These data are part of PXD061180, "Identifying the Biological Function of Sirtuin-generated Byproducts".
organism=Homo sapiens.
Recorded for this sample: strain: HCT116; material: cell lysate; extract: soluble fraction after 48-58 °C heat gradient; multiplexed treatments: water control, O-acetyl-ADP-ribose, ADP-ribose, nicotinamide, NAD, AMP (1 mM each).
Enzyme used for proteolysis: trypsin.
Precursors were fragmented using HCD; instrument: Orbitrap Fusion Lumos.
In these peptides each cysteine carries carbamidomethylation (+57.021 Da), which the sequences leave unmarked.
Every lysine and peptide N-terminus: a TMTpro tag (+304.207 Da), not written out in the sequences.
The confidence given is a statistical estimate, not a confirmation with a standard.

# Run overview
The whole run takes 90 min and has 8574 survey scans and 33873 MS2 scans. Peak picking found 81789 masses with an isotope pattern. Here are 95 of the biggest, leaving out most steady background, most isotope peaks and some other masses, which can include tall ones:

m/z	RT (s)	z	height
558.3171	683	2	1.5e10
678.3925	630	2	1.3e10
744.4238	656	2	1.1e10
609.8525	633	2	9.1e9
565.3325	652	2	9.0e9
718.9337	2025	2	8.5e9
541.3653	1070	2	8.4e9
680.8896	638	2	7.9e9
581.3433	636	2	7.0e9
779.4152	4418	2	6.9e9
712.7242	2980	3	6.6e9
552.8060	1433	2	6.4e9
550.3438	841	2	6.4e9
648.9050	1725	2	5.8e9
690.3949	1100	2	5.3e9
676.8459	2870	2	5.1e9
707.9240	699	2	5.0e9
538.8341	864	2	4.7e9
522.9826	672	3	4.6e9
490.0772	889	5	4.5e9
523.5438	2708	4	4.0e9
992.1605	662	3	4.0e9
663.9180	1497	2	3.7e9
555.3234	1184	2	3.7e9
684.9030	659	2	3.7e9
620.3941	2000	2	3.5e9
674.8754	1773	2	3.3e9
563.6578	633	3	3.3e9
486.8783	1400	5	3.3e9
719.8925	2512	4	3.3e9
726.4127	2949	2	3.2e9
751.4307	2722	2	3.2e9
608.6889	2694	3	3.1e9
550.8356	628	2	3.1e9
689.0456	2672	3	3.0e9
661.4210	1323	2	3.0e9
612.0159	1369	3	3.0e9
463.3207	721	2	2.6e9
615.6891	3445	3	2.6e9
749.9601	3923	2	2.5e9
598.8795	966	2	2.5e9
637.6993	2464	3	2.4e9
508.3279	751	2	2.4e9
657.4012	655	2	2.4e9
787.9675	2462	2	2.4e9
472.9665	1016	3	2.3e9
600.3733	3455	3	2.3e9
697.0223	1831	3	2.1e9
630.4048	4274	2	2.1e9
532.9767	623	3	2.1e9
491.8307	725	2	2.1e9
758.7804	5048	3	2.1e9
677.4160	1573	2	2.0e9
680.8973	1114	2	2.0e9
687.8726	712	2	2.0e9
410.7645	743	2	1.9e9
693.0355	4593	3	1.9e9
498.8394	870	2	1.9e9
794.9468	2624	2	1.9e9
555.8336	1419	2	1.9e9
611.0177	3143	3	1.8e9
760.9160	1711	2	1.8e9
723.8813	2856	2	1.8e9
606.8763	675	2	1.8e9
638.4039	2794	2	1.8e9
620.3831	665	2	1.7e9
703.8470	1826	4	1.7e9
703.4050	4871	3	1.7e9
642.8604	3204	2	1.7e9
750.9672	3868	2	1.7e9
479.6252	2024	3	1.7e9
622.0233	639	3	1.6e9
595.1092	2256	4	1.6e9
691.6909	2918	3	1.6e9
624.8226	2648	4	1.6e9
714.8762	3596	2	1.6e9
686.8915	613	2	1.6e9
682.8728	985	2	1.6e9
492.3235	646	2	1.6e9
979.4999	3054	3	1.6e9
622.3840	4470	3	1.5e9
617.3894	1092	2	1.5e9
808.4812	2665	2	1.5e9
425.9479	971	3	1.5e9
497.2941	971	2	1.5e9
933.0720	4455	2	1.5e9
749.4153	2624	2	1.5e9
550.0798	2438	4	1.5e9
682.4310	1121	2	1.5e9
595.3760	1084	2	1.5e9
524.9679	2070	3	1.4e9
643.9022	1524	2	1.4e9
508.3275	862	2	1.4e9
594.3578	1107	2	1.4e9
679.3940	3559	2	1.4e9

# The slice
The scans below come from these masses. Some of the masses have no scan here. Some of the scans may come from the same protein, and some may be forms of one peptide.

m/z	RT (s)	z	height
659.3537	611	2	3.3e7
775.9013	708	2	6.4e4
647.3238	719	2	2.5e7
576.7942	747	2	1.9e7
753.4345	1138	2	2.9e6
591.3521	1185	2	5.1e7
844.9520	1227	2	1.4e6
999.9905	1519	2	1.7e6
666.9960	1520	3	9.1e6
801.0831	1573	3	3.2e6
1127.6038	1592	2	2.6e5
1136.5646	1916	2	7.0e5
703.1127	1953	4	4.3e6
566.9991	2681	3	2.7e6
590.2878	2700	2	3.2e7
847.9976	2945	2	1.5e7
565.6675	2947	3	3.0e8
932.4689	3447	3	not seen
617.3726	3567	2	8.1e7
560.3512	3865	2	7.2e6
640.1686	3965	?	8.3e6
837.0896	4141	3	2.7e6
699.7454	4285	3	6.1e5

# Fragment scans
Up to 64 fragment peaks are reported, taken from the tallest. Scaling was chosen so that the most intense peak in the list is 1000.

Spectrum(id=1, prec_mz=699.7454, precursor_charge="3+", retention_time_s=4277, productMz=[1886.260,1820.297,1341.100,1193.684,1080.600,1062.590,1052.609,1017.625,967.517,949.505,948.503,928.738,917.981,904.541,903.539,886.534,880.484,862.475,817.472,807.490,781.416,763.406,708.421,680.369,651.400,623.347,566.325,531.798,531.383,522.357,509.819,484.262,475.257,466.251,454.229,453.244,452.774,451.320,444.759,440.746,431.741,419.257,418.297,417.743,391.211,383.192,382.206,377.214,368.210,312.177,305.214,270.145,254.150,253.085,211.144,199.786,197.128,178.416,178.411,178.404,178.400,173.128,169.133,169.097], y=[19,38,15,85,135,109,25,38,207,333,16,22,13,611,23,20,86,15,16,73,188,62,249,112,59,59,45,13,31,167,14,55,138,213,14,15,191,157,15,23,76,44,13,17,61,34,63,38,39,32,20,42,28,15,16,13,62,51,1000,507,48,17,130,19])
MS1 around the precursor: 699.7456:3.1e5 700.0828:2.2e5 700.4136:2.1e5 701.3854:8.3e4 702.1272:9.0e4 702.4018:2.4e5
Proposed peptide: NFGGTVSIIPVGEAK
How sure: high
From: Kinesin-like protein KIF14 (KIF14, Q15058)
Peaks accounted for:
- internal PV-CO, 169.13
- internal PV, 197.13
- internal IP, 211.14
- internal PVG, 254.15
- cleaved tag, 305.21
- internal PVGE, 383.19
- b1, 419.26
- y1, 451.32
- y6^2, 452.77
- internal PVGEA, 454.23
- y2, 522.36
- b2, 566.33
- b3, 623.35
- y3, 651.40
- b4, 680.37
- y4, 708.42
- b5-H2O, 763.41
- b5, 781.42
- y5, 807.49
- b6-H2O, 862.48
- b6, 880.48
- y6-H2O, 886.53
- y6, 904.54
- b7-H2O, 949.51
- b7, 967.52
- y7, 1017.63
- a8, 1052.61
- b8-H2O, 1062.59
- b8, 1080.60
- b9, 1193.68

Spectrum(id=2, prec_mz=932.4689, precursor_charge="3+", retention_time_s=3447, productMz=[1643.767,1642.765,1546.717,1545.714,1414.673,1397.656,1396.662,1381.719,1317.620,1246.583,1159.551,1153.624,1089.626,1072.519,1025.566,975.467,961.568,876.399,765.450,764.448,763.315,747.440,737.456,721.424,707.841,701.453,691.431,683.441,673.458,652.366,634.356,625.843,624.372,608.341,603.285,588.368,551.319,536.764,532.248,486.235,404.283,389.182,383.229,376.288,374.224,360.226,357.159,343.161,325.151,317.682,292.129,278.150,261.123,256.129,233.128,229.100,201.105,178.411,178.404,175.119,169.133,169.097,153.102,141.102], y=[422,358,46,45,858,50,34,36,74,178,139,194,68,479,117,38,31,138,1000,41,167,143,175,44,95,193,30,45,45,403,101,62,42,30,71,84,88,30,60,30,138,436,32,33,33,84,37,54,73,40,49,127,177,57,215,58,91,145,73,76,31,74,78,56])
Proposed peptide: VM(+15.99)TIPYQPMPASSPVICAGGQDR
How sure: high
From: Poly(rC)-binding protein 1 (PCBP1, Q15365)
Peaks accounted for:
- internal PA-CO, 141.10
- internal PA, 169.10
- y1, 175.12
- internal PM-CO, 201.11
- internal PM, 229.10
- internal PY-CO, 233.13
- internal PAS, 256.13
- internal PY, 261.12
- internal YQ, 292.13
- internal PASS, 343.16
- internal QPM, 357.16
- a1, 376.29
- internal PYQ, 389.18
- b1, 404.28
- internal PYQP, 486.24
- y5, 532.25
- y10^2, 536.76
- b2, 551.32
- b3-CH4SO, 588.37
- y6, 603.29
- a3, 624.37
- b3-H2O, 634.36
- b3, 652.37
- b4-CH4SO, 701.45
- y14^2, 707.84
- a4, 737.46
- b4-H2O, 747.44
- y7, 763.32
- b4, 765.45
- y8, 876.40
- b6-CH4SO, 961.57
- y9, 975.47
- b6, 1025.57
- y10, 1072.52
- b7-CH4SO, 1089.63
- b7, 1153.62
- y11, 1159.55
- y12, 1246.58
- y13, 1317.62
- b9, 1381.72
- y14-H2O, 1396.66
- y14-NH3, 1397.66
- y14, 1414.67
- y15, 1545.71
- y15 M+1, 1546.72
- y16, 1642.77
- y16 M+1, 1643.77

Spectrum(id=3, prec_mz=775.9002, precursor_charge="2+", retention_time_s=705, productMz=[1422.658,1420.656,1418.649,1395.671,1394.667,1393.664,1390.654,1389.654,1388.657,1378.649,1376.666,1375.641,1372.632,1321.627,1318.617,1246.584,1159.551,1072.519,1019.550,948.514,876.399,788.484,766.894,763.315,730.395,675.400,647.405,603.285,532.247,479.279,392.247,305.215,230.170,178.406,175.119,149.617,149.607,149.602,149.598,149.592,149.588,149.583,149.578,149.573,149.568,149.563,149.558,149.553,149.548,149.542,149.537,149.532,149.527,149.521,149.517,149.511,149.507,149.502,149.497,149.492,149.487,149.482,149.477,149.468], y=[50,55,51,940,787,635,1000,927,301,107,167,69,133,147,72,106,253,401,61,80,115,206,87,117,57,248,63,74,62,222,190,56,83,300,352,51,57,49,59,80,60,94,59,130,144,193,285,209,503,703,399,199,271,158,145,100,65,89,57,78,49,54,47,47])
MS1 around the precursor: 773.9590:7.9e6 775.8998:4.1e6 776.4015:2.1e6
Compared with scan 2, this peptide measures about 1244.60 Da lighter. The peaks in common include scan 2's y1, y5, y6, y7, y8, y10 and y11.
Proposed peptide: SSPVICAGGQDR
How sure: high
From: Poly(rC)-binding protein 1 (PCBP1, Q15365)
Peaks accounted for:
- y1, 175.12
- cleaved tag, 305.22
- b1, 392.25
- b2, 479.28
- y5, 532.25
- y6, 603.29
- a4, 647.41
- b4, 675.40
- y7, 763.32
- precursor-H2O^2, 766.89
- b5, 788.48
- y8, 876.40
- b6, 948.51
- b7, 1019.55
- y10, 1072.52
- y11, 1159.55

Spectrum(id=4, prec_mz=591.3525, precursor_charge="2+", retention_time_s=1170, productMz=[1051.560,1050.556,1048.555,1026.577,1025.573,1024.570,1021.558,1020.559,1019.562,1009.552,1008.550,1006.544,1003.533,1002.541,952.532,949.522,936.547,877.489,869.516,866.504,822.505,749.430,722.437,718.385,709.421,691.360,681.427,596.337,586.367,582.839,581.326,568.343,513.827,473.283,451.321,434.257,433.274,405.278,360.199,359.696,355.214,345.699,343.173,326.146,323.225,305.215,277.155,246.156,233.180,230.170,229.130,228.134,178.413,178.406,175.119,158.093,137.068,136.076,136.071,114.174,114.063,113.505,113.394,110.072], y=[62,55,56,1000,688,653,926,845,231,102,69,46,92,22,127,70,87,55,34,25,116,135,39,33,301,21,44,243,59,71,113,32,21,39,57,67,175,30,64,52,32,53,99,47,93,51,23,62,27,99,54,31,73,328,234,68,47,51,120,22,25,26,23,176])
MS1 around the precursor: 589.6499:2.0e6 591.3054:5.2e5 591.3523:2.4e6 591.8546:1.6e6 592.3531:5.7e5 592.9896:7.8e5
Proposed peptide: QYLINAR
How sure: high
From: Poly(rC)-binding protein 1 (PCBP1, Q15365) (or a close relative)
Peaks accounted for:
- imm Y, 136.08
- y1-NH3, 158.09
- y1, 175.12
- y2-NH3, 229.13
- y2, 246.16
- cleaved tag, 305.22
- y3-NH3, 343.17
- y3, 360.20
- a1, 405.28
- b1, 433.27
- y4, 473.28
- a2, 568.34
- precursor-NH3^2, 582.84
- y5, 586.37
- b2, 596.34
- a3, 681.43
- b3, 709.42
- y6, 749.43
- b4, 822.51
- b5, 936.55

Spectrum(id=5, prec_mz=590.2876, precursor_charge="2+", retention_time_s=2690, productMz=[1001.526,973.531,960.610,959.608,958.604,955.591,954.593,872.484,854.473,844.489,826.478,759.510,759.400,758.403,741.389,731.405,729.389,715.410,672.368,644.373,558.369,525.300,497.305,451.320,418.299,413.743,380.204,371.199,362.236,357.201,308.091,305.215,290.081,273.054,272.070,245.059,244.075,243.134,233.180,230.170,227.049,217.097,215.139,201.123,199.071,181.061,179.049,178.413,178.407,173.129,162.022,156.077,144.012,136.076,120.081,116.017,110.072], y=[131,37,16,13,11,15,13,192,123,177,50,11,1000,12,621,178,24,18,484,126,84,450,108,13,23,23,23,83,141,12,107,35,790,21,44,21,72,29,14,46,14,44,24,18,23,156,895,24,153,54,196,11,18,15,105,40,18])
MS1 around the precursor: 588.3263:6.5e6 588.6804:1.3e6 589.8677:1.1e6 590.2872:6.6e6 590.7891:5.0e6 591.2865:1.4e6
Proposed peptide: GYFSIEC
How sure: high
From: Isoform 2 of Protein phosphatase 3 catalytic subunit alpha (PPP3CA, Q08209-2) (or a close relative)
Peaks accounted for:
- imm F, 120.08
- imm Y, 136.08
- internal SI-CO, 173.13
- y1, 179.05
- internal SI, 201.12
- internal IE-CO, 215.14
- internal IE, 243.13
- y2-H2O, 290.08
- cleaved tag, 305.22
- y2, 308.09
- b1, 362.24
- a2, 497.31
- b2, 525.30
- a3, 644.37
- b3, 672.37
- a4, 731.41
- b4-H2O, 741.39
- b4, 759.40
- a5, 844.49
- b5-H2O, 854.47
- b5, 872.48
- a6, 973.53
- b6, 1001.53

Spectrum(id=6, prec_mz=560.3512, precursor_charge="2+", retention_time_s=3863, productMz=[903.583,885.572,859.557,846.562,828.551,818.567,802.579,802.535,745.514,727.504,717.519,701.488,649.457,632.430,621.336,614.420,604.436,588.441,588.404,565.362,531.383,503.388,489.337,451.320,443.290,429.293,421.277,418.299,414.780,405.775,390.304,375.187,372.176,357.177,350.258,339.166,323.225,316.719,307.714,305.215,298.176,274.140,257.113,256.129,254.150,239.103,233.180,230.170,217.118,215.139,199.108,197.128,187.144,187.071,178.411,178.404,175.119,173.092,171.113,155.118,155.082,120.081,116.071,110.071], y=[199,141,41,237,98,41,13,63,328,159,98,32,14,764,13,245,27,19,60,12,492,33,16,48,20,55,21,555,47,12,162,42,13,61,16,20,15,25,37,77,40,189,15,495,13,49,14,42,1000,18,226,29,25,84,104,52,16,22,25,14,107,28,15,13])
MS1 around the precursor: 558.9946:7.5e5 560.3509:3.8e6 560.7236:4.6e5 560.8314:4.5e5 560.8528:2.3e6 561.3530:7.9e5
Proposed peptide: IITLTGPT
How sure: high
From: Poly(rC)-binding protein 1 (PCBP1, Q15365)
Peaks accounted for:
- internal GP, 155.08
- internal IT-CO, 187.14
- internal IT-H2O, 197.13
- y2-H2O, 199.11
- internal IT, 215.14
- y2, 217.12
- y3-H2O, 256.13
- y3, 274.14
- cleaved tag, 305.22
- y4-H2O, 357.18
- y4, 375.19
- a1, 390.30
- b1, 418.30
- a2, 503.39
- b2, 531.38
- a3, 604.44
- b3-H2O, 614.42
- b3, 632.43
- a4, 717.52
- b4-H2O, 727.50
- b4, 745.51
- a5, 818.57
- b5-H2O, 828.55
- b5, 846.56
- b6-H2O, 885.57
- b6, 903.58

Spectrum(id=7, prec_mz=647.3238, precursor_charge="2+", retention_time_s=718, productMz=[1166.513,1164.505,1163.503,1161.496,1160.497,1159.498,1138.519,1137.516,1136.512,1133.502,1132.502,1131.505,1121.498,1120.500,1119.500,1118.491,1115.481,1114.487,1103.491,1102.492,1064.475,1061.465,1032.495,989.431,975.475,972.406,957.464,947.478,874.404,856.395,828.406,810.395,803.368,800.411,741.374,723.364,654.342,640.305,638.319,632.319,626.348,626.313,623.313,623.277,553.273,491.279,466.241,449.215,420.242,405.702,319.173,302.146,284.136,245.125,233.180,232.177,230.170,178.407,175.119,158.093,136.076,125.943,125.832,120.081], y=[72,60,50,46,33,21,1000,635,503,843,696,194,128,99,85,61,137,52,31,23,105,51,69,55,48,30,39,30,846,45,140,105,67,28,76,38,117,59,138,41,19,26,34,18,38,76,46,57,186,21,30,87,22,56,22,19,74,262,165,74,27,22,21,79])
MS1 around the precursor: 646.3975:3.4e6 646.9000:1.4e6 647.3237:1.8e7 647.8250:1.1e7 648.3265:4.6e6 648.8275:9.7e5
Proposed peptide: DAYSSFGSR
How sure: high
From: ATP-dependent RNA helicase DDX3X (DDX3X, O00571) (or a close relative)
Peaks accounted for:
- imm F, 120.08
- imm Y, 136.08
- y1-NH3, 158.09
- y1, 175.12
- y2-NH3, 245.13
- y3-NH3, 302.15
- y3, 319.17
- b1, 420.24
- y4-NH3, 449.22
- y4, 466.24
- b2, 491.28
- y5, 553.27
- y6-NH3, 623.28
- a3, 626.35
- precursor-H2O^2, 638.32
- y6, 640.31
- b3, 654.34
- b4-H2O, 723.36
- b4, 741.37
- a5, 800.41
- y7, 803.37
- b5-H2O, 810.40
- b5, 828.41
- y8-H2O, 856.40
- y8, 874.40
- a6, 947.48
- b6-H2O, 957.46
- b6, 975.48
- b7, 1032.50

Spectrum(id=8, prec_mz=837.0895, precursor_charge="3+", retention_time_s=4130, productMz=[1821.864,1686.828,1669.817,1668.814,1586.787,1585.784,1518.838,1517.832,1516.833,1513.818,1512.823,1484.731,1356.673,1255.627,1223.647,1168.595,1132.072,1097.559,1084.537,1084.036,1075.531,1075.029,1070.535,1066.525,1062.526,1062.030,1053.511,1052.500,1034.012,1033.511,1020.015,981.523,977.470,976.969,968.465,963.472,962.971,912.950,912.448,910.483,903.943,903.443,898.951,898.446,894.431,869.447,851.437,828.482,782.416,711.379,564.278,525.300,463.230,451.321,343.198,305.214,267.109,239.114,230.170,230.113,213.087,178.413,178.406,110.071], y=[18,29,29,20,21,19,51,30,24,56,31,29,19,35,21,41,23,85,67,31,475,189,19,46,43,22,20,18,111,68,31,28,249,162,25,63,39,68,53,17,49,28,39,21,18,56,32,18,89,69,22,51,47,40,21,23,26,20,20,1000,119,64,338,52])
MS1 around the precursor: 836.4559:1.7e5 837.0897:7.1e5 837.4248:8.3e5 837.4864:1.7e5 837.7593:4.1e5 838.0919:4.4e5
Proposed peptide: GYWASLDASTQTTHELTIPN
How sure: high
From: Poly(rC)-binding protein 1 (PCBP1, Q15365)
Peaks accounted for:
- imm H, 110.07
- y2-NH3, 213.09
- y2, 230.11
- internal TH, 239.11
- internal HE, 267.11
- cleaved tag, 305.21
- y3, 343.20
- b2, 525.30
- b3, 711.38
- b4, 782.42
- b5-H2O, 851.44
- b5, 869.45
- b14-H2O^2, 903.44
- b14-H2O^2 M+1, 903.94
- b14^2, 912.45
- b14^2 M+1, 912.95
- b15-NH3^2, 968.47
- b15^2, 976.97
- b15^2 M+1, 977.47
- b16^2, 1033.51
- b16^2 M+1, 1034.01
- b17-H2O^2, 1075.03
- b17-NH3^2, 1075.53
- b17^2, 1084.04
- b17^2 M+1, 1084.54
- b7, 1097.56
- b18-NH3^2, 1132.07
- b8, 1168.60
- b9, 1255.63
- b10, 1356.67
- b11, 1484.73
- b12, 1585.78
- b12 M+1, 1586.79
- b13-H2O, 1668.81
- b13-NH3, 1669.82
- b13, 1686.83

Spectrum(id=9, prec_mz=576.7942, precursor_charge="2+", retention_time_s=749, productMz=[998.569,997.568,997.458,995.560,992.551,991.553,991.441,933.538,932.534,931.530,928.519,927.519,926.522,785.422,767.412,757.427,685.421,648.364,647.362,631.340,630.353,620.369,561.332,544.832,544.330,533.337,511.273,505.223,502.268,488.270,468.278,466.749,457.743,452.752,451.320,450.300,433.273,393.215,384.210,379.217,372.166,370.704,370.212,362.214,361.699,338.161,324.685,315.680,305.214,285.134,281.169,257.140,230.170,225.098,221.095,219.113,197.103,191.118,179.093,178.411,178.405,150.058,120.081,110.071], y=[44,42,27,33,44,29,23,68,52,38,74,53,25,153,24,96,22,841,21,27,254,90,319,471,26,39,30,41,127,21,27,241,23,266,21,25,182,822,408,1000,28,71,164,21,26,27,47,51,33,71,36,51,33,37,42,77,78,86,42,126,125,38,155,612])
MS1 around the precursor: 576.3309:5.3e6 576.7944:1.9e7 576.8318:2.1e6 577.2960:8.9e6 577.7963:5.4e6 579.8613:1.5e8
Proposed peptide: QQSHFAM
How sure: high
From: Poly(rC)-binding protein 1 (PCBP1, Q15365)
Peaks accounted for:
- imm H, 110.07
- imm F, 120.08
- y1, 150.06
- internal FA-CO, 191.12
- internal SH-CO, 197.10
- internal FA, 219.11
- y2, 221.10
- internal SH, 225.10
- internal HF-CO, 257.14
- internal HF, 285.13
- cleaved tag, 305.21
- internal SHF, 372.17
- b4-H2O^2, 384.21
- b4^2, 393.22
- b1, 433.27
- b5-H2O^2, 457.74
- b5^2, 466.75
- b6^2, 502.27
- y4, 505.22
- a2, 533.34
- b2, 561.33
- a3, 620.37
- b3-H2O, 630.35
- b3-NH3, 631.34
- b3, 648.36
- a4, 757.43
- b4-H2O, 767.41
- b4, 785.42

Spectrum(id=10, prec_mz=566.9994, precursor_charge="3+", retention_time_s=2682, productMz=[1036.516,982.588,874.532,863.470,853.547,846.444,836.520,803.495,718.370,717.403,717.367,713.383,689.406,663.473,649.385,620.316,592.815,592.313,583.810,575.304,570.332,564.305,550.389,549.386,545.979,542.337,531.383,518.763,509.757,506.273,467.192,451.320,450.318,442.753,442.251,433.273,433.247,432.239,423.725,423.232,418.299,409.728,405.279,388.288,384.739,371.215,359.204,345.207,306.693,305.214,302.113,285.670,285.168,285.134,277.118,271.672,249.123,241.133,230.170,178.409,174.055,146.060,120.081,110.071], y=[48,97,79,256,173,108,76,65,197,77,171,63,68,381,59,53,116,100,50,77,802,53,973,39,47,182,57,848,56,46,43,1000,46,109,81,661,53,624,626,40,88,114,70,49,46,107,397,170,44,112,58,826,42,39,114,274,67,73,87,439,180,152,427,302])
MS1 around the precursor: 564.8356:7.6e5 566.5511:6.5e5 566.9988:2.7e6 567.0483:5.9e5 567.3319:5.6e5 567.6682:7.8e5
Proposed peptide: QHFEW(+3.99)LVK
How sure: fairly high
From: Prolyl endopeptidase (PREP, P48147)
Peaks accounted for:
- imm H, 110.07
- imm F, 120.08
- internal FE-CO, 249.12
- internal FE, 277.12
- internal HF, 285.13
- b2^2, 285.67
- cleaved tag, 305.21
- b3^2, 359.20
- a1, 405.28
- b4^2, 423.73
- b1, 433.27
- y1, 451.32
- internal FEW(+3.99), 467.19
- b5-H2O^2, 509.76
- b5^2, 518.76
- a2, 542.34
- y2, 550.39
- b2, 570.33
- b6^2, 575.30
- y3, 663.47
- a3, 689.41
- b3, 717.40
- y4-NH3, 836.52
- b4, 846.44
- y4, 853.55
- y5, 982.59
- b5, 1036.52

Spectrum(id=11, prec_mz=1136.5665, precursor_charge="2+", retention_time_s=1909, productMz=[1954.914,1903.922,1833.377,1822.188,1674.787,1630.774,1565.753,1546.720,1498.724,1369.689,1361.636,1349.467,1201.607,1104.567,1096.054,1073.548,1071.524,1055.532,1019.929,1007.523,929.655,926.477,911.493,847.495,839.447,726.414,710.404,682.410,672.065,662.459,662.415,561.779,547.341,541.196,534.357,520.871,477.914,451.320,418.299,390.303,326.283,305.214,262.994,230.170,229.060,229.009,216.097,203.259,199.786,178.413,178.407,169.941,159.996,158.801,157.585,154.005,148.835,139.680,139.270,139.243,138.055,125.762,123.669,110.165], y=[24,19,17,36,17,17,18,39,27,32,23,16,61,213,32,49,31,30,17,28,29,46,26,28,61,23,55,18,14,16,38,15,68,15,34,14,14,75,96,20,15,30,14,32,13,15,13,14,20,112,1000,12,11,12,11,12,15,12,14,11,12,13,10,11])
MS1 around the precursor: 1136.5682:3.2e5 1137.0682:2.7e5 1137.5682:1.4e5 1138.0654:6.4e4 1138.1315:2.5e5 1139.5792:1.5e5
Proposed peptide: LEYESFQCGQQM(+15.99)K
How sure: high
From: Protein GOLM2 (GOLM2, Q6P4E1)
Peaks accounted for:
- cleaved tag, 305.21
- a1, 390.30
- b1, 418.30
- y1, 451.32
- y2-CH4SO, 534.36
- b2, 547.34
- y3-CH4SO, 662.42
- a3, 682.41
- b3, 710.40
- y3, 726.41
- b4, 839.45
- y5-CH4SO, 847.50
- y5, 911.49
- b5, 926.48
- y6-CH4SO, 1007.52
- b6-H2O, 1055.53
- y6, 1071.52
- b6, 1073.55
- precursor-CH4SO^2, 1104.57
- b7, 1201.61
- b8, 1361.64
- y9-CH4SO, 1369.69
- y10-CH4SO, 1498.72
- b10, 1546.72
- b11, 1674.79

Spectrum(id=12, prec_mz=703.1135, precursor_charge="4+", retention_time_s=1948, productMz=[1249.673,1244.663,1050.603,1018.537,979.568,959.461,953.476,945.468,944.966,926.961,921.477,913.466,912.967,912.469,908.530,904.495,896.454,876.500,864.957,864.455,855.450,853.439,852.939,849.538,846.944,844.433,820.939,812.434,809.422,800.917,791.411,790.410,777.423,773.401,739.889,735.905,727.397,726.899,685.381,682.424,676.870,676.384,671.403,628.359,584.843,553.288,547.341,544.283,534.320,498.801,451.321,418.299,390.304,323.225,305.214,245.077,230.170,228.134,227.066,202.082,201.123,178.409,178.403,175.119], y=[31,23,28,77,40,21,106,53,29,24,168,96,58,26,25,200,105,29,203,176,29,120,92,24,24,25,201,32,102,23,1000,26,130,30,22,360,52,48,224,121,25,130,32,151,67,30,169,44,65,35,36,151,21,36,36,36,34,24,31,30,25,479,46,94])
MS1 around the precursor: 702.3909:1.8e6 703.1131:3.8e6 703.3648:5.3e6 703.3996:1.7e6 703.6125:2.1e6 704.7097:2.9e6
Proposed peptide: LEEDINSSM(+15.99)TNSTAASRPPVTLR
How sure: high
From: Poly(rC)-binding protein 1 (PCBP1, Q15365)
Peaks accounted for:
- y1, 175.12
- internal VT, 201.12
- internal NS, 202.08
- internal ED-H2O, 227.07
- internal IN, 228.13
- internal ED, 245.08
- cleaved tag, 305.21
- a1, 390.30
- b1, 418.30
- y9^2, 498.80
- y10^2, 534.32
- b2, 547.34
- y11^2, 584.84
- y12^2, 628.36
- b3, 676.38
- y13-NH3^2, 676.87
- y6, 682.42
- y13^2, 685.38
- y14-H2O^2, 726.90
- y14-NH3^2, 727.40
- y14^2, 735.91
- b4-H2O, 773.40
- y15-CH4SO^2, 777.42
- b4, 791.41
- y15^2, 809.42
- y16-CH4SO^2, 820.94
- y16-NH3^2, 844.43
- y16^2, 852.94
- y16^2 M+1, 853.44
- y17-CH4SO^2, 864.46
- y17-CH4SO^2 M+1, 864.96
- a5, 876.50
- y17^2, 896.45
- b5, 904.50
- y8-NH3, 908.53
- y18-CH4SO^2, 921.48
- y18-NH3^2, 944.97
- y18-NH3^2 M+1, 945.47
- y18^2, 953.48
- y9-NH3, 979.57
- b6, 1018.54
- y10-NH3, 1050.60

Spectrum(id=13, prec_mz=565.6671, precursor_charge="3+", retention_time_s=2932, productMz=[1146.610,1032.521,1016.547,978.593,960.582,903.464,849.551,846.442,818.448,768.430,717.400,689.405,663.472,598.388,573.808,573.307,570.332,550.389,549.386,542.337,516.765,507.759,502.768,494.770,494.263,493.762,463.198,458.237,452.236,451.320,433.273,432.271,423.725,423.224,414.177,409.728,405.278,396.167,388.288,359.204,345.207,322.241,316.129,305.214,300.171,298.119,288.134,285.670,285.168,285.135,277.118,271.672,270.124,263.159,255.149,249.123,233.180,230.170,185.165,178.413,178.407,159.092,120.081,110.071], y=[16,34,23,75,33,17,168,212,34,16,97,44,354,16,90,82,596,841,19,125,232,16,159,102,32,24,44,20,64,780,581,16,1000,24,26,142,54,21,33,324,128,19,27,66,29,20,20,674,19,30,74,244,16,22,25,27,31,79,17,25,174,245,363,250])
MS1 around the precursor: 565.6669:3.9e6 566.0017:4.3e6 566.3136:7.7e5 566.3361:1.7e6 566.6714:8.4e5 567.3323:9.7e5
Compared with scan 10, the neutral mass is about 4.00 Da lighter. Shared peaks include that scan's b2^2, b3, b3^2, b4, b4^2, y1, y2 and y3. Shifted by that mass, divided by the ion's charge: scan 10's b5 to 1032.52, b5^2 to 516.77, b6^2 to 573.31, y4 to 849.55, y5 to 978.59.
Proposed peptide: QHFEWLVK
How sure: high
From: Prolyl endopeptidase (PREP, P48147)
Peaks accounted for:
- imm H, 110.07
- imm F, 120.08
- imm W, 159.09
- internal FE-CO, 249.12
- internal FE, 277.12
- internal HF, 285.14
- b2^2, 285.67
- internal EW-CO, 288.13
- internal EW-H2O, 298.12
- internal WL, 300.17
- cleaved tag, 305.21
- internal EW, 316.13
- b3^2, 359.20
- internal HFE-H2O, 396.17
- a1, 405.28
- internal HFE, 414.18
- b4^2, 423.73
- b1, 433.27
- y1, 451.32
- internal FEW, 463.20
- b5-H2O^2, 507.76
- b5^2, 516.77
- a2, 542.34
- y2, 550.39
- b2, 570.33
- b6^2, 573.31
- b6^2 M+1, 573.81
- y3, 663.47
- a3, 689.41
- b3, 717.40
- a4, 818.45
- b4, 846.44
- y4, 849.55
- y5-H2O, 960.58
- y5, 978.59
- b5, 1032.52

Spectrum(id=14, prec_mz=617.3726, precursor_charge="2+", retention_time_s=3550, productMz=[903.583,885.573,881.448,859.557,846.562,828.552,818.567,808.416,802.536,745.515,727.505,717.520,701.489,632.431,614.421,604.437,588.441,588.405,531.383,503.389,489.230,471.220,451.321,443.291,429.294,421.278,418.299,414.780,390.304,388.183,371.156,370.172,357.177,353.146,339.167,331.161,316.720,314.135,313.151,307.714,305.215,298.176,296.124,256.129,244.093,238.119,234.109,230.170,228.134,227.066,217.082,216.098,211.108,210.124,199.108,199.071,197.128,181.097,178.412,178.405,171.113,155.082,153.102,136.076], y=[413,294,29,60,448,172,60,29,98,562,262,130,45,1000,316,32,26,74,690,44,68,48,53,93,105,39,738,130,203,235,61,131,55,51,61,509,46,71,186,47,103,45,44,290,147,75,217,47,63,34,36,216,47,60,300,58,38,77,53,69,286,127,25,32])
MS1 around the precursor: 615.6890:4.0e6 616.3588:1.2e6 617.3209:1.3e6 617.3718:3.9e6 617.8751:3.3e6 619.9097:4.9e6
Relative to scan 6, the neutral mass is about 114.04 Da heavier. Recurring here: that scan's b1, b2, b3, b4, b5 and b6. Moved by the same mass: that scan's y2 to 331.16 (y3 here), y3 to 388.18 (y4 here), y4 to 489.23 (y5 here).
Proposed peptide: IITLTGPTN
How sure: high
From: Poly(rC)-binding protein 1 (PCBP1, Q15365)
Peaks accounted for:
- internal GP, 155.08
- internal PT-CO, 171.11
- internal PT-H2O, 181.10
- internal PT, 199.11
- y2-H2O, 216.10
- y2-NH3, 217.08
- y2, 234.11
- internal TGP-H2O, 238.12
- internal TGP, 256.13
- cleaved tag, 305.22
- y3-H2O, 313.15
- y3-NH3, 314.14
- y3, 331.16
- internal TGPT, 357.18
- y4-H2O, 370.17
- y4-NH3, 371.16
- y4, 388.18
- a1, 390.30
- b1, 418.30
- y5-H2O, 471.22
- y5, 489.23
- a2, 503.39
- b2, 531.38
- a3, 604.44
- b3-H2O, 614.42
- b3, 632.43
- a4, 717.52
- b4-H2O, 727.51
- b4, 745.52
- a5, 818.57
- b5-H2O, 828.55
- b5, 846.56
- b6-H2O, 885.57
- b6, 903.58

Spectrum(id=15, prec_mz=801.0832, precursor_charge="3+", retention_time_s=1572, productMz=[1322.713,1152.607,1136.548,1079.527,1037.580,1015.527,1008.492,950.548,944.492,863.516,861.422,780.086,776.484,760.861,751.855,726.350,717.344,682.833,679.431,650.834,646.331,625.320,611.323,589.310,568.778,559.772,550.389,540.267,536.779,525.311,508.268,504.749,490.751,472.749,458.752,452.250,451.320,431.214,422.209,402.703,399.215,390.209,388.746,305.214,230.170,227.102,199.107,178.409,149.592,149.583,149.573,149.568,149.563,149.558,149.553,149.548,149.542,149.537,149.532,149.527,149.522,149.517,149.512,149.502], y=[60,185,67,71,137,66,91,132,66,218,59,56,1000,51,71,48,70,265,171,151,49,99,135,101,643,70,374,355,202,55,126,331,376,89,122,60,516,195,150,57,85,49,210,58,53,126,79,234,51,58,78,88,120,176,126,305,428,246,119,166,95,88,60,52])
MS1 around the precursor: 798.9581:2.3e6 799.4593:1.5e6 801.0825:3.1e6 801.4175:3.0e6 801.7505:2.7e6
Proposed peptide: M(+15.99)HGGTGFAGIDSSSPEVK
How sure: high
From: Poly(rC)-binding protein 1 (PCBP1, Q15365)
Peaks accounted for:
- internal PE-CO, 199.11
- internal PE, 227.10
- cleaved tag, 305.21
- y4^2, 388.75
- b5^2, 402.70
- b6-H2O^2, 422.21
- b6^2, 431.21
- y1, 451.32
- b1, 452.25
- b7^2, 504.75
- b2-CH4SO, 525.31
- b8^2, 540.27
- y2, 550.39
- b9-H2O^2, 559.77
- b9^2, 568.78
- b2, 589.31
- b10^2, 625.32
- b3, 646.33
- y3, 679.43
- b11^2, 682.83
- b12-H2O^2, 717.34
- b12^2, 726.35
- b13-H2O^2, 760.86
- y4, 776.48
- b6, 861.42
- y5, 863.52
- b7-CH4SO, 944.49
- y6, 950.55
- b7, 1008.49
- b8-CH4SO, 1015.53
- y7, 1037.58
- b8, 1079.53
- b9, 1136.55
- y8, 1152.61
- y10, 1322.71

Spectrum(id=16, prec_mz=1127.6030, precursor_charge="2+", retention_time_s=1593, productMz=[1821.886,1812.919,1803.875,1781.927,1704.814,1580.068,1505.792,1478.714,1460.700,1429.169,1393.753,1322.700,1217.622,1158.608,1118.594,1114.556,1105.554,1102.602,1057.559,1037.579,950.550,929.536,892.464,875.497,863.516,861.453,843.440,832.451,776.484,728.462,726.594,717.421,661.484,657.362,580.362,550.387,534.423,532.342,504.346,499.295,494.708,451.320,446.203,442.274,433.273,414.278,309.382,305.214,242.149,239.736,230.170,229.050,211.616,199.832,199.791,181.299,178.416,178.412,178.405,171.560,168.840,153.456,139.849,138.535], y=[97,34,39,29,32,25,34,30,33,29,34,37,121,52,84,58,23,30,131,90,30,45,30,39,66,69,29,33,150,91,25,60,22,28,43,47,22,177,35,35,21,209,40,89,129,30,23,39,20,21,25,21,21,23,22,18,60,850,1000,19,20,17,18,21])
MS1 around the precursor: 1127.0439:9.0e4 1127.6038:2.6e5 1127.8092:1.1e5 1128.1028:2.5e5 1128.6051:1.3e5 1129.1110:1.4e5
Compared with scan 15, the neutral mass is about 147.04 Da lighter. The peaks in common include that scan's y1, y2, y4, y5, y6, y7 and y10. Moved by the same mass: that scan's b2 to 442.27 (b1 here), b3 to 499.30 (b2 here), b7 to 861.45 (b6 here).
Proposed peptide: HGGTGFAGIDSSSPEVK
How sure: high
From: Poly(rC)-binding protein 1 (PCBP1, Q15365)
Peaks accounted for:
- internal AGI, 242.15
- cleaved tag, 305.21
- a1, 414.28
- b1, 442.27
- y1, 451.32
- b2, 499.30
- y2, 550.39
- b4, 657.36
- y4, 776.48
- b6-H2O, 843.44
- b6, 861.45
- y5, 863.52
- y6, 950.55
- y7, 1037.58
- b9, 1102.60
- precursor-H2O^2, 1118.59
- b10, 1217.62
- y10, 1322.70
- y11, 1393.75
- b13-H2O, 1460.70
- b13, 1478.71
- b15, 1704.81
- b16, 1803.88
- y16, 1812.92

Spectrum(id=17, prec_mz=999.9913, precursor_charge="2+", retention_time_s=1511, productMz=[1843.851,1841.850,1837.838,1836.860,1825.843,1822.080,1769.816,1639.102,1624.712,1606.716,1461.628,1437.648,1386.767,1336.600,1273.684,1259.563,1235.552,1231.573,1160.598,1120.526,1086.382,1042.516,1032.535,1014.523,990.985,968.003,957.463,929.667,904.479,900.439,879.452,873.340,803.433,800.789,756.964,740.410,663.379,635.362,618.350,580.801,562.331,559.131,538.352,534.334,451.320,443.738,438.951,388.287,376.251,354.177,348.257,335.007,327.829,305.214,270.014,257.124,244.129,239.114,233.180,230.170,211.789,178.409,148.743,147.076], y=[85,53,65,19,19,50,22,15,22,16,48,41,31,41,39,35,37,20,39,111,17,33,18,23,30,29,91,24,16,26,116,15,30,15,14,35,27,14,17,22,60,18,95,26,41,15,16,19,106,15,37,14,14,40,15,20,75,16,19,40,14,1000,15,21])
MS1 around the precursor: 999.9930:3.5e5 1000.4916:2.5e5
Proposed peptide: AWTTDYGCSDSK
How sure: high
From: Prolyl endopeptidase (PREP, P48147)
Peaks accounted for:
- cleaved tag, 305.21
- a1, 348.26
- b1, 376.25
- y1, 451.32
- a2, 534.33
- y2, 538.35
- b2, 562.33
- y3-H2O, 635.36
- b3, 663.38
- y4, 740.41
- b5, 879.45
- y5, 900.44
- y6, 957.46
- precursor-H2O^2, 990.99
- a6, 1014.52
- b6, 1042.52
- y7, 1120.53
- a8, 1231.57
- y8, 1235.55
- b8, 1259.56
- y9, 1336.60
- y10, 1437.65
- b10, 1461.63

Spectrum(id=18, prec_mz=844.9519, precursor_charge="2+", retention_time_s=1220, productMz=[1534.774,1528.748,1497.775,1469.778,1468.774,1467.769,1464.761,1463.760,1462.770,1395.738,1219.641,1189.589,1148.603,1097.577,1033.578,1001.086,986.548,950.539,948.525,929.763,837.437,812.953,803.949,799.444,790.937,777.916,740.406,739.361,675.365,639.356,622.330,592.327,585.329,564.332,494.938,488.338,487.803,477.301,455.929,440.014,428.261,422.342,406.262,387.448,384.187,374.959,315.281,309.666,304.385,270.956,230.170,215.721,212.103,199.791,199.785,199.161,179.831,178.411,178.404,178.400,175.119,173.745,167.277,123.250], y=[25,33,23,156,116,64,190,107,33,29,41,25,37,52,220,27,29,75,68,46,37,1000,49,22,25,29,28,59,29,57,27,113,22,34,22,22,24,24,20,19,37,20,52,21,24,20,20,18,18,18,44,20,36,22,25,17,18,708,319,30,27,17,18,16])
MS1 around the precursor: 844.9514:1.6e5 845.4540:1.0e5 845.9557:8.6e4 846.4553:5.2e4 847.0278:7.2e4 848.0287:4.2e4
Proposed peptide: TADM(+15.99)PLTPNPVGR
How sure: fairly high
From: Kinesin-like protein KIF14 (KIF14, Q15058)
Peaks accounted for:
- y1, 175.12
- b1, 406.26
- y4, 428.26
- b2, 477.30
- a3, 564.33
- b3, 592.33
- y6-NH3, 622.33
- y6, 639.36
- b4-CH4SO, 675.37
- b4, 739.36
- y7, 740.41
- precursor-CH4SO^2, 812.95
- y9, 950.54
- b7-CH4SO, 986.55
- y10-CH4SO, 1033.58
- y10, 1097.58
- y11-CH4SO, 1148.60
- y12-CH4SO, 1219.64

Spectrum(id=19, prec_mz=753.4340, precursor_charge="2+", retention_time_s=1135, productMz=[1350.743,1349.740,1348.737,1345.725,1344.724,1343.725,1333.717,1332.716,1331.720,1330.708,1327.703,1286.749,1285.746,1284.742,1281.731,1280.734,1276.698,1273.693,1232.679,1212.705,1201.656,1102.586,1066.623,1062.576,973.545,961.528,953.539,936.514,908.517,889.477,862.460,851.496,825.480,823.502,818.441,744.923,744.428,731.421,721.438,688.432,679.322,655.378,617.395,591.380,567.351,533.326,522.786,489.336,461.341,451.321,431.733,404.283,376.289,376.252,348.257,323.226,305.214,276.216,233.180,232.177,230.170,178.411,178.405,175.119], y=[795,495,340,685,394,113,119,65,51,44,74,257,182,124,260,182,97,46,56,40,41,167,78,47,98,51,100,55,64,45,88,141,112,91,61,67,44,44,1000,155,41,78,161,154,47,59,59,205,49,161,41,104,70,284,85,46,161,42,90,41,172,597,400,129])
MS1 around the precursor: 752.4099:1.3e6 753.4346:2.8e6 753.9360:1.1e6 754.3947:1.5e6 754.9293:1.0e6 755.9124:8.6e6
Proposed peptide: VENSQVTVAVR
How sure: fairly high
From: Kinesin-like protein KIF14 (KIF14, Q15058)
Peaks accounted for:
- y1, 175.12
- cleaved tag, 305.21
- a1, 376.29
- b1, 404.28
- b2, 533.33
- precursor-H2O^2, 744.43
- precursor-NH3^2, 744.92
- b5, 862.46
- b6, 961.53
- y9, 973.55
- b7, 1062.58
- y10, 1102.59
- b9, 1232.68
Another precursor seems to contribute: AIQAYGM(+15.99)K, 2+, precursor 753.44. Ions: y1 451.32, b2 489.34, b3 617.40, y3 655.38, b4 688.43, y4 818.44, b5 851.50, y5 889.48, b6 908.52

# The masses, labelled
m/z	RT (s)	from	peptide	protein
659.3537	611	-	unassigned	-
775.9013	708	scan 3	SSPVICAGGQDR	PCBP1
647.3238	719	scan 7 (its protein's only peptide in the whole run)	DAYSSFGSR	DDX3X (or a close relative) (rests on one peptide)
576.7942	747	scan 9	QQSHFAM	PCBP1
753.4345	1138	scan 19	VENSQVTVAVR	KIF14
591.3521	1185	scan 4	QYLINAR	PCBP1 (or a close relative)
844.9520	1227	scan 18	TADM(+15.99)PLTPNPVGR	KIF14
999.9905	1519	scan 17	AWTTDYGCSDSK	PREP
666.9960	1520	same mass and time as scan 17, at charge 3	AWTTDYGCSDSK	PREP
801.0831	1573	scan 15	M(+15.99)HGGTGFAGIDSSSPEVK	PCBP1
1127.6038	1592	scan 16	HGGTGFAGIDSSSPEVK	PCBP1
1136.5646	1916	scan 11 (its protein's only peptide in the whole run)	LEYESFQCGQQM(+15.99)K	GOLM2 (rests on one peptide)
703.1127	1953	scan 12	LEEDINSSM(+15.99)TNSTAASRPPVTLR	PCBP1
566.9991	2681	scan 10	QHFEW(+3.99)LVK	PREP
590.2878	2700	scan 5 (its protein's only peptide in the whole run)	GYFSIEC	PPP3CA (or a close relative) (rests on one peptide)
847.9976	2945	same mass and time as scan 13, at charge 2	QHFEWLVK	PREP
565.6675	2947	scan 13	QHFEWLVK	PREP
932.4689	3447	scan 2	VM(+15.99)TIPYQPMPASSPVICAGGQDR	PCBP1
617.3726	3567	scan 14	IITLTGPTN	PCBP1
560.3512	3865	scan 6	IITLTGPT	PCBP1
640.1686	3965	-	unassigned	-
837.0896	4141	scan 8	GYWASLDASTQTTHELTIPN	PCBP1
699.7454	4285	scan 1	NFGGTVSIIPVGEAK	KIF14

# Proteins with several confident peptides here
- Scans 1, 18 and 19: 3 peptides of Kinesin-like protein KIF14 (KIF14, Q15058). These scans cover residues 75-87, 354-364 and 854-868 of its 1648 residues.
- Scans 2, 3, 4, 6, 8, 9, 12, 14, 15 and 16: 10 peptides of Poly(rC)-binding protein 1 (PCBP1, Q15365). These scans cover residues 58-66, 79-101, 178-200, 244-288 and 340-346 of its 356 residues. 1 of the peptides could also come from a close relative.
- Scans 10, 13 and 17: 2 peptides of Prolyl endopeptidase (PREP, P48147). These scans cover residues 594-613 of its 710 residues.